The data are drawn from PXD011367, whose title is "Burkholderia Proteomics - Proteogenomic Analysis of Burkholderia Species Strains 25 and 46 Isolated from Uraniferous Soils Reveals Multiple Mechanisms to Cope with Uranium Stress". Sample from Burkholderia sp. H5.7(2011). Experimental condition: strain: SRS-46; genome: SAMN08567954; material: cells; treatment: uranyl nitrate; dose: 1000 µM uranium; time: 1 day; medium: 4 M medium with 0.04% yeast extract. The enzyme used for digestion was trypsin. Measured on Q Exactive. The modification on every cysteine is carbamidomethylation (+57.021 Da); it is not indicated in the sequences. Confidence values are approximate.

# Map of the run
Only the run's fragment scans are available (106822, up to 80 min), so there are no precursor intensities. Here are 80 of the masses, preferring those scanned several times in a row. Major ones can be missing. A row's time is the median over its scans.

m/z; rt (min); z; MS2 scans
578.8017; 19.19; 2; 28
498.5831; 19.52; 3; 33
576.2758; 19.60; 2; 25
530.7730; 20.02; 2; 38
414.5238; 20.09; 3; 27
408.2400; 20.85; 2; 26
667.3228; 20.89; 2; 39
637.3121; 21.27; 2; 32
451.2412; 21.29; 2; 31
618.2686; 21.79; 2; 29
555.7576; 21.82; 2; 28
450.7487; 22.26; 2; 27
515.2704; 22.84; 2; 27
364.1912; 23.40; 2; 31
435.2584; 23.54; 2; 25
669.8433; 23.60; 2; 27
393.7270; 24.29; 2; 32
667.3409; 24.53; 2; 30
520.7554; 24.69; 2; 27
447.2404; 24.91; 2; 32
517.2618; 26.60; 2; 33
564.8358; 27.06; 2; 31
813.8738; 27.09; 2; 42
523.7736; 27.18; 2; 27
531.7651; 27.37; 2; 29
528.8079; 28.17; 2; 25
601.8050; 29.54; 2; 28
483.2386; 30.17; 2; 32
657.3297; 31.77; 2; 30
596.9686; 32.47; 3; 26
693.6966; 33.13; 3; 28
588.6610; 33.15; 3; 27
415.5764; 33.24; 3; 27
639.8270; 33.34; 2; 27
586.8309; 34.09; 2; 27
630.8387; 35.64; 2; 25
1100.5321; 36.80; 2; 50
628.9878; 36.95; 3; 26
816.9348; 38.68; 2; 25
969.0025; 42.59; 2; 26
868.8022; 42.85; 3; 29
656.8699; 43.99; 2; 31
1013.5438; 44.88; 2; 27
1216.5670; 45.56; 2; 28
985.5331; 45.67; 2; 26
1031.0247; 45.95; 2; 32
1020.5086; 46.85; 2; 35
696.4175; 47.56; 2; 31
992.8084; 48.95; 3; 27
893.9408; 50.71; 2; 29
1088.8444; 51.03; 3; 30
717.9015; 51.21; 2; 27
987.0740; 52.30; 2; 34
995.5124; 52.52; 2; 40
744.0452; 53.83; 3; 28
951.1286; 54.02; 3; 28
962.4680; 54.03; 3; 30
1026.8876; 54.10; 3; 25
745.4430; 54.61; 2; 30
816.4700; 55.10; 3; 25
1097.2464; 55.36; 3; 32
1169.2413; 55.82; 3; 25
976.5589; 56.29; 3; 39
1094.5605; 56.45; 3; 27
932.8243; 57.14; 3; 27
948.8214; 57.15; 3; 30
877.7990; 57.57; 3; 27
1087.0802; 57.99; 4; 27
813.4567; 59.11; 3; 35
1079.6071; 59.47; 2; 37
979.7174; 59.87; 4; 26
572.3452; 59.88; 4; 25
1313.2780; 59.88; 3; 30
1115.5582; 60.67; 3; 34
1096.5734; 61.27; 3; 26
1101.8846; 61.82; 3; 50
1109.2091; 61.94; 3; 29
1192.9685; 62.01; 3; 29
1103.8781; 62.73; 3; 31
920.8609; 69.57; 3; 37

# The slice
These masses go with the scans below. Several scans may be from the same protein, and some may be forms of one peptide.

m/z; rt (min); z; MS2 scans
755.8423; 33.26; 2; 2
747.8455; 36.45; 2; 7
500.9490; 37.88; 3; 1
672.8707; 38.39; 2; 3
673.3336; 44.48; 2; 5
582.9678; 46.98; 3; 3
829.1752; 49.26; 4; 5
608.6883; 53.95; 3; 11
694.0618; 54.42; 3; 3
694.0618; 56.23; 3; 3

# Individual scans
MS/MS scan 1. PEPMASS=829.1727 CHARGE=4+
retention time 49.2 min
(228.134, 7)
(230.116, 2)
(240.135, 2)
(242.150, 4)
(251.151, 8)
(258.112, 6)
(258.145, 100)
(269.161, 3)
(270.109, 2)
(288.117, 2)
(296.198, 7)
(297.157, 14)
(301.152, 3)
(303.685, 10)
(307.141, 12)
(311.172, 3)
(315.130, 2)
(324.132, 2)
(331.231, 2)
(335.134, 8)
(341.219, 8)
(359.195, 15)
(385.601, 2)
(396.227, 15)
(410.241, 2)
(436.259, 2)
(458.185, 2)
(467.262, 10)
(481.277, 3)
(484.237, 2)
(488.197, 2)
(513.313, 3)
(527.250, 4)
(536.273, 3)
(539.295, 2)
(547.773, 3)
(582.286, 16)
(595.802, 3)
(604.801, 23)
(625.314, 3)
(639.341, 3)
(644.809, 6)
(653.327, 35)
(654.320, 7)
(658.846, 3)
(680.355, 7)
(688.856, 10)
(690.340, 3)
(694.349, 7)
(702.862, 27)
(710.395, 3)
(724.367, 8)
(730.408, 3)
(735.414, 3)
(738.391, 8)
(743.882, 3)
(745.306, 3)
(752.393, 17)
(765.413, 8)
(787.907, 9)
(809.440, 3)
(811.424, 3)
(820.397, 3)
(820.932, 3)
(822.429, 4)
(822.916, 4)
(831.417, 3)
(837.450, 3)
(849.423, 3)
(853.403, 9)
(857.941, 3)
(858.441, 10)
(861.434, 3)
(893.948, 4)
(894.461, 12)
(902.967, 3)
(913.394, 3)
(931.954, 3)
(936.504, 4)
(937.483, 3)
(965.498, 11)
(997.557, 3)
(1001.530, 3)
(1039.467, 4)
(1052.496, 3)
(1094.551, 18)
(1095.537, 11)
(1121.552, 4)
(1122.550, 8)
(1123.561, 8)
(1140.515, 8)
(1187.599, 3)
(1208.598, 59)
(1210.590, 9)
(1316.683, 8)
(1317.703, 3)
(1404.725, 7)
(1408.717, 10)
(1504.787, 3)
Top hit: no peptide assigned

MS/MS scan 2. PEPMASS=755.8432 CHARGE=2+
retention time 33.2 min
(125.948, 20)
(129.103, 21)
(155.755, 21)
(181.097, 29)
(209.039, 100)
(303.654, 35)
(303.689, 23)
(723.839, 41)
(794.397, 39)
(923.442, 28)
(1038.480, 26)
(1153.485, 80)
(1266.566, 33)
Top hit: M[+15.9949]PLDDEYQDQLK
Certainty: strong, 90%
Lower-ranked matches: none in contention
Peak identities: 794.397 is y6 | 923.442 is y7 +E | 1038.480 is y8 +D | 1153.485 is y9 +D | 1266.566 is y10 +L | 181.097 is b2-CH4SO | 723.839 is parent-CH4SO 2+

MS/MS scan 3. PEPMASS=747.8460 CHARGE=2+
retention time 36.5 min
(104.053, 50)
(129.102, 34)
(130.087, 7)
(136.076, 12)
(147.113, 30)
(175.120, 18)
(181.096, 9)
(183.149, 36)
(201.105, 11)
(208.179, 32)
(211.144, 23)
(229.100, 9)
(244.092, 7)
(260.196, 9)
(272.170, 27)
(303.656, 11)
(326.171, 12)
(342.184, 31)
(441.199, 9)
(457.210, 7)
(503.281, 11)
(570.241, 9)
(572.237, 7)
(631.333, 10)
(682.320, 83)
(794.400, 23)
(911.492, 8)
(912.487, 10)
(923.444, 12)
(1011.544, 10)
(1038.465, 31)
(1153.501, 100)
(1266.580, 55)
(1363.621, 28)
Relative to scan 2, the neutral mass is about 15.99 Da lighter. Shared peaks include that scan's y6, y7, y8, y9 and y10.
Top hit: MPLDDEYQDQLK
Certainty: very strong, 99%
Lower-ranked matches: none in contention
Peak identities: 147.113 is y1 +K | 260.196 is y2 +L | 503.281 is y4 +DQ | 631.333 is y5 +Q | 794.400 is y6 +Y | 923.444 is y7 +E | 1038.465 is y8 +D | 1153.501 is y9 +D | 1266.580 is y10 +L | 682.320 is y11 2+ +P | 229.100 is b2 +MP | 342.184 is b3 +L | 457.210 is b4 +D | 572.237 is b5 +D | 129.102 is y1-H2O | 130.087 is y1-NH3 | 201.105 is a2 | 183.149 is internal-PL-CO | 211.144 is internal-PL | 244.092 is internal-QD | 326.171 is internal-PLD | 441.199 is internal-PLDD | 570.241 is internal-PLDDE | 104.053 is immonium M | 136.076 is immonium Y

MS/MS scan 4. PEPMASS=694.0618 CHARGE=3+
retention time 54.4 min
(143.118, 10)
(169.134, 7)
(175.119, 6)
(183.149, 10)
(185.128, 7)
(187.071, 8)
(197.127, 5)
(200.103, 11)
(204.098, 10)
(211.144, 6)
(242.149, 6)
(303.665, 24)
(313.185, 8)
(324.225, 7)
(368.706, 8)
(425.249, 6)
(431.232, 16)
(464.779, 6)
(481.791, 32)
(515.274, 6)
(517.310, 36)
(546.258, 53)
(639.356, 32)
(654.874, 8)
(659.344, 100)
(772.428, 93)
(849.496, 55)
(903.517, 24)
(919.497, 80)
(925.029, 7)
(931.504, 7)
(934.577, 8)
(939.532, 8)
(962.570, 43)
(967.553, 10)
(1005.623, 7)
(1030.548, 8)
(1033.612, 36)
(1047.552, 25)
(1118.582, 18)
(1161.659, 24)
Top hit: GATGRPVPLLAQFLIDRAGQ
Certainty: very strong, 99%
Lower-ranked matches: none in contention
Peak identities: 204.098 is y2 +GQ | 431.232 is y4 +RA | 546.258 is y5 +D | 659.344 is y6 +I | 772.428 is y7 +L | 919.497 is y8 +F | 1047.552 is y9 +Q | 1118.582 is y10 +A | 639.356 is b7 | 368.706 is b8 2+ +P | 849.496 is b9 +L | 425.249 is b9 2+ | 962.570 is b10 +L | 481.791 is b10 2+ | 1033.612 is b11 +A | 517.310 is b11 2+ | 1161.659 is b12 +Q | 654.874 is b13 2+ +F | 903.517 is b17 2+ | 967.553 is b19 2+ +AG | 187.071 is y2-NH3 | 515.274 is y9-H2O 2+ | 934.577 is a10 | 169.134 is internal-PV-CO | 183.149 is internal-PL-CO | 185.128 is internal-LA | 197.127 is internal-PV | 200.103 is internal-AQ | 211.144 is internal-PL | 313.185 is internal-LAQ | 324.225 is internal-PLL

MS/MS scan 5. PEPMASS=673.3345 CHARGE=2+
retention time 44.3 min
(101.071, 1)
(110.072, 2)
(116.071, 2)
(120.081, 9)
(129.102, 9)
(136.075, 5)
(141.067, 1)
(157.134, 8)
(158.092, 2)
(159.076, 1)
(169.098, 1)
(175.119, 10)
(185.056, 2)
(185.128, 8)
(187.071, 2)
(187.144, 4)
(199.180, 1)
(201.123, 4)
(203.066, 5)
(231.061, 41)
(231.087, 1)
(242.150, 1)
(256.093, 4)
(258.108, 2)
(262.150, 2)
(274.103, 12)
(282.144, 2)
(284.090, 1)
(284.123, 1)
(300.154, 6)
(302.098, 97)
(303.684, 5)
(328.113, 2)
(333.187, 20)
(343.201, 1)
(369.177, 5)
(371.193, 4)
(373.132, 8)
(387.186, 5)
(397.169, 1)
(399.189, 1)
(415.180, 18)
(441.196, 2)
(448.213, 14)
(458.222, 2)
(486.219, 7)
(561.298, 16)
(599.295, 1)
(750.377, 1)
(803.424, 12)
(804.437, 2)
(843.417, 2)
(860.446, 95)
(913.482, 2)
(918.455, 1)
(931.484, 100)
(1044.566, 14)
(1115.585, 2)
Top hit: DDALAGELLDASR
Certainty: very strong, 99%
Lower-ranked matches: none in contention
Peak identities: 175.119 is y1 +R | 262.150 is y2 +S | 333.187 is y3 +A | 448.213 is y4 +D | 561.298 is y5 +L | 803.424 is y7 +EL | 860.446 is y8 +G | 931.484 is y9 +A | 1044.566 is y10 +L | 231.061 is b2 +DD | 302.098 is b3 +A | 415.180 is b4 +L | 486.219 is b5 +A | 158.092 is y1-NH3 | 843.417 is y8-NH3 | 284.090 is b3-H2O | 397.169 is b4-H2O | 203.066 is a2 | 274.103 is a3 | 387.186 is a4 | 458.222 is a5 | 141.067 is internal-AS-H2O | 157.134 is internal-AL-CO | 159.076 is internal-AS | 185.128 is internal-AL | 187.071 is internal-DA | 242.150 is internal-LAG | 258.108 is internal-AGE | 300.154 is internal-DAL | 371.193 is internal-DALA

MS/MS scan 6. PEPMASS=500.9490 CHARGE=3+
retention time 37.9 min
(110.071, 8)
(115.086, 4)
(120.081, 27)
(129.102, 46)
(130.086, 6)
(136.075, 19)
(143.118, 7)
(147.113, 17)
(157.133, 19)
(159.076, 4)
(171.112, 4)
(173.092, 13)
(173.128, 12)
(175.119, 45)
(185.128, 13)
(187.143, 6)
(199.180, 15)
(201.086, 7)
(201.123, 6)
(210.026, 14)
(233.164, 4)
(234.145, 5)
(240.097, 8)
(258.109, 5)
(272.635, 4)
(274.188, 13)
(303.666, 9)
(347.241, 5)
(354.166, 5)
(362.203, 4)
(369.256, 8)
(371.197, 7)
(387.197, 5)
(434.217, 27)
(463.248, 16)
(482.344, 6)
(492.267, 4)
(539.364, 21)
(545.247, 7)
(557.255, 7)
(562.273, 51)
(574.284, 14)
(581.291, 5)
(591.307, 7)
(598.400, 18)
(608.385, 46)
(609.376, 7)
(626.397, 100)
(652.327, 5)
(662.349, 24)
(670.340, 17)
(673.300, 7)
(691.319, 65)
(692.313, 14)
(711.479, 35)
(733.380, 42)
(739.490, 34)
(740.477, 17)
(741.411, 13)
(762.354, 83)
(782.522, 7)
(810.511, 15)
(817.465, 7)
Top hit: RLVLGSIAEQCVR
Certainty: very strong, 99%
Lower-ranked matches: none in contention
Peak identities: 175.119 is y1 +R | 274.188 is y2 +V | 434.217 is y3 +C | 562.273 is y4 +Q | 691.319 is y5 +E | 762.354 is y6 +A | 369.256 is b3 +RLV | 482.344 is b4 +L | 539.364 is b5 +G | 626.397 is b6 +S | 739.490 is b7 +I | 810.511 is b8 +A | 545.247 is y4-NH3 | 673.300 is y5-H2O | 233.164 is b4-NH3 2+ | 608.385 is b6-H2O | 609.376 is b6-NH3 | 598.400 is a6 | 782.522 is a8 | 143.118 is internal-LG-CO | 157.133 is internal-IA-CO | 171.112 is internal-LG | 173.092 is internal-AE-CO | 173.128 is internal-SI-CO | 185.128 is internal-IA | 201.086 is internal-AE | 201.123 is internal-SI
Further peaks fit a co-eluting peptide: QELIDAVAAQTGASK, charge 3, m/z 501.27; its peaks: 147.113 is y1 | 234.145 is y2 | 258.109 is b2 | 362.203 is y4 | 463.248 is y5 | 591.307 is y6 | 662.349 is y7 | 670.340 is b6 | 733.380 is y8

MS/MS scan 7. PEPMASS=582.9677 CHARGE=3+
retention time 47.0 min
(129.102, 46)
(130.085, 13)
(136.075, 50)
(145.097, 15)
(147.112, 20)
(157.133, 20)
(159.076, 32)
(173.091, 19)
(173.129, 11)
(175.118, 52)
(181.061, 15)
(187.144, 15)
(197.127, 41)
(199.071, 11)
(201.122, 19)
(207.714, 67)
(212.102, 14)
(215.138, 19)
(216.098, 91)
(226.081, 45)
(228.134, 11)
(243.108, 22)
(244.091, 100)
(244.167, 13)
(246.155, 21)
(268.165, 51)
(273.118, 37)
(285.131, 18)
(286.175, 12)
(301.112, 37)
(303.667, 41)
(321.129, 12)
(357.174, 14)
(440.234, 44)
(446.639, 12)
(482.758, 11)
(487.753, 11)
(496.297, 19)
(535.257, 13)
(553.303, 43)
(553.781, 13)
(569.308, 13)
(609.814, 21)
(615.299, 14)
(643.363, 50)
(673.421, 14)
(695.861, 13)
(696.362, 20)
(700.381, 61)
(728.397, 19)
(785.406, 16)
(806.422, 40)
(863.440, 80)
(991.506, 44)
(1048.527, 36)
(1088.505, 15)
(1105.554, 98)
Top hit: unassigned

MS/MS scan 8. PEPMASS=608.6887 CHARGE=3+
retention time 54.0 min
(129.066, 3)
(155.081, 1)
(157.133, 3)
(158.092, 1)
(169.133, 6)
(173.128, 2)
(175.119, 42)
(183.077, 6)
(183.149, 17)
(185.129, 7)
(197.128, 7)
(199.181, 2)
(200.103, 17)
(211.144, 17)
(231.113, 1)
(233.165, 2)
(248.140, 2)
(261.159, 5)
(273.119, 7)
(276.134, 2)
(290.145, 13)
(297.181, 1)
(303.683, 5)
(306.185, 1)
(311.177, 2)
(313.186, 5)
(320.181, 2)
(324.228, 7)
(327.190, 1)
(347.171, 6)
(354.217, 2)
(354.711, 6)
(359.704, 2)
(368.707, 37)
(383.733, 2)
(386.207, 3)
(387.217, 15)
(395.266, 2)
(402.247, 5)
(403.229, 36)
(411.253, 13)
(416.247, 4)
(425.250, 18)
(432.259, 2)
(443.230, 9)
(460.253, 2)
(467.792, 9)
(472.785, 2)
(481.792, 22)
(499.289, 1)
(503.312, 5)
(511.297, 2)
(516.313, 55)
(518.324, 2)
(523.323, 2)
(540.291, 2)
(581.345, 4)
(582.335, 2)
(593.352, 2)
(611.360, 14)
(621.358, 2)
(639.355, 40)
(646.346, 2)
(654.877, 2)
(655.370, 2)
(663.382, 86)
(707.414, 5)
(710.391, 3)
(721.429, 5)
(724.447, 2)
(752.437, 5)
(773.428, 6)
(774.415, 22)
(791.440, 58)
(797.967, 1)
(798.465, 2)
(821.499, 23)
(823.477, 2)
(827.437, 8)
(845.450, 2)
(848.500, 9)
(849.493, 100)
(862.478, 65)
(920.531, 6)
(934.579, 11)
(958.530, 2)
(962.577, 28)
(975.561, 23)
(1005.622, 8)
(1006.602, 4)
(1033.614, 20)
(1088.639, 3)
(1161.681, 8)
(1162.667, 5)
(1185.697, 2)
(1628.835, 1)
Relative to scan 4, the neutral mass is about 256.12 Da lighter. The peaks in common include that scan's b8 2+, b9, b9 2+, b10, b10 2+, b11, b12 and b13 2+. Moved by the same mass: that scan's y4 to 175.119 (y1 here), y5 to 290.145 (y2 here), y6 to 403.229 (y3 here), y7 to 516.313 (y4 here), y8 to 663.382 (y5 here).
Top hit: GATGRPVPLLAQFLIDR
Certainty: very strong, 99%
Lower-ranked matches: none in contention
Peak identities: 175.119 is y1 +R | 290.145 is y2 +D | 403.229 is y3 +I | 516.313 is y4 +L | 663.382 is y5 +F | 791.440 is y6 +Q | 862.478 is y7 +A | 975.561 is y8 +L | 1088.639 is y9 +L | 1185.697 is y10 +P | 593.352 is y10 2+ | 797.967 is y14 2+ | 848.500 is y15 2+ +T | 129.066 is b2 +GA | 540.291 is b6 | 639.355 is b7 +V | 320.181 is b7 2+ | 368.707 is b8 2+ +P | 849.493 is b9 +L | 425.250 is b9 2+ | 962.577 is b10 +L | 481.792 is b10 2+ | 1033.614 is b11 +A | 1161.681 is b12 +Q | 581.345 is b12 2+ | 654.877 is b13 2+ +F | 158.092 is y1-NH3 | 273.119 is y2-NH3 | 386.207 is y3-NH3 | 499.289 is y4-NH3 | 773.428 is y6-H2O | 774.415 is y6-NH3 | 387.217 is y6-H2O 2+ | 845.450 is y7-NH3 | 958.530 is y8-NH3 | 311.177 is b7-H2O 2+ | 359.704 is b8-H2O 2+ | 416.247 is b9-H2O 2+ | 472.785 is b10-H2O 2+ | 611.360 is a7 | 821.499 is a9 | 934.579 is a10 | 1005.622 is a11 | 157.133 is internal-LA-CO | 169.133 is internal-PV-CO | 183.149 is internal-PL-CO | 185.129 is internal-LA | 197.128 is internal-PV | 200.103 is internal-AQ | 211.144 is internal-PL | 233.165 is internal-FL-CO | 248.140 is internal-QF-CO | 261.159 is internal-FL | 276.134 is internal-QF | 313.186 is internal-LAQ | 324.228 is internal-PLL | 347.171 is internal-AQF | 395.266 is internal-PLLA | 460.253 is internal-LAQF | 523.323 is internal-PLLAQ | 798.465 is y14 2+ iso1

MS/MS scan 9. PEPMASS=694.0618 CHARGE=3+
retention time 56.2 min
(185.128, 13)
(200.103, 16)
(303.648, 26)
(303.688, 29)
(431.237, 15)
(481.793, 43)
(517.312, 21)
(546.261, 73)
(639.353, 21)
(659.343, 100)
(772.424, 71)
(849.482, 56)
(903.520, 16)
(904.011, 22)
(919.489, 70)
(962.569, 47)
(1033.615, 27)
The same precursor as scan 4, but 2 min later. Recurring here: scan 4's b11, b11 2+, b17 2+, y4, y5, y6, y7 and y8.
Top hit: GATGRPVPLLAQFLIDRAGQ
Certainty: very strong, 99%
Lower-ranked matches: none in contention
Peak identities: 431.237 is y4 | 546.261 is y5 +D | 659.343 is y6 +I | 772.424 is y7 +L | 919.489 is y8 +F | 639.353 is b7 | 849.482 is b9 +PL | 962.569 is b10 +L | 481.793 is b10 2+ | 1033.615 is b11 +A | 517.312 is b11 2+ | 903.520 is b17 2+ | 185.128 is internal-LA | 200.103 is internal-AQ

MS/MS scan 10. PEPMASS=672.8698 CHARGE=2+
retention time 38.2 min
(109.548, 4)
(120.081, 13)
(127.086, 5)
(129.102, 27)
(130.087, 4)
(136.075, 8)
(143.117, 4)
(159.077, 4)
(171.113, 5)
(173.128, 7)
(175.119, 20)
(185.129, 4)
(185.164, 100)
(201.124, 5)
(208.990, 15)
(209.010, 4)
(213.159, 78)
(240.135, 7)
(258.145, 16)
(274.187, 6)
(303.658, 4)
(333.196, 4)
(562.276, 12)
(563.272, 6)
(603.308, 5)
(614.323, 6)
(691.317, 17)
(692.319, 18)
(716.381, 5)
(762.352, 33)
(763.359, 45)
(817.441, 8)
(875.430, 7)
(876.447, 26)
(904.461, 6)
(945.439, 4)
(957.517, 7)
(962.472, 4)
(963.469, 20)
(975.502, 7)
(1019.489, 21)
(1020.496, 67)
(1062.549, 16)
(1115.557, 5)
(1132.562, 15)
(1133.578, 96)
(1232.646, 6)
Compared with scan 6, this peptide measures about 156.10 Da lighter. Shared peaks include scan 6's y1, y2, y4, y5 and y6. Moved by the same mass: scan 6's b3 to 213.159 (b2 here).
Top hit: LVLGSIAEQCVR
Certainty: very strong, 99%
Lower-ranked matches: none in contention
Peak identities: 175.119 is y1 +R | 274.187 is y2 +V | 562.276 is y4 +QC | 691.317 is y5 +E | 762.352 is y6 +A | 875.430 is y7 +I | 962.472 is y8 +S | 1019.489 is y9 +G | 1132.562 is y10 +L | 213.159 is b2 +LV | 945.439 is y8-NH3 | 1115.557 is y10-NH3 | 185.164 is a2 | 143.117 is internal-LG-CO | 171.113 is internal-LG | 173.128 is internal-SI-CO | 185.129 is internal-IA | 201.124 is internal-SI | 240.135 is internal-LGS-H2O | 258.145 is internal-LGS
Further peaks fit a co-eluting peptide: VLASASTLEAEVR, charge 2, m/z 673.37; its peaks: 603.308 is y5 | 817.441 is y7 | 975.502 is y9 | 1133.578 is y11

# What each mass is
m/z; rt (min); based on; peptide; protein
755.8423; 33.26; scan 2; M[+15.9949]PLDDEYQDQLK; pepA
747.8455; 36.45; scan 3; MPLDDEYQDQLK; pepA
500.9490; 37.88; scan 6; RLVLGSIAEQCVR; Universal stress protein (A0AAQ2BV38)
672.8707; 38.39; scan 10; LVLGSIAEQCVR; Universal stress protein (A0AAQ2BV38)
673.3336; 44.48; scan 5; DDALAGELLDASR; pepA
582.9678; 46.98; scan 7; not assigned; -
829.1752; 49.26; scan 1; not assigned; -
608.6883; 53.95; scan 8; GATGRPVPLLAQFLIDR; pepA
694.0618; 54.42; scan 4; GATGRPVPLLAQFLIDRAGQ; pepA
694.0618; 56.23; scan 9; GATGRPVPLLAQFLIDRAGQ; pepA

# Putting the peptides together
- Scans 2, 3, 4, 5, 8 and 9: 4 peptides of Probable cytosol aminopeptidase (pepA, A0A117WLG6, Burkholderia ubonensis). These scans cover residues 403-415, 424-435 and 484-503 of its 503 residues.
- Scans 6 and 10: 2 peptides of Universal stress protein (E3D37_00365, A0AAQ2BV38, Burkholderia cepacia). These scans cover residues 123-135 of its 155 residues.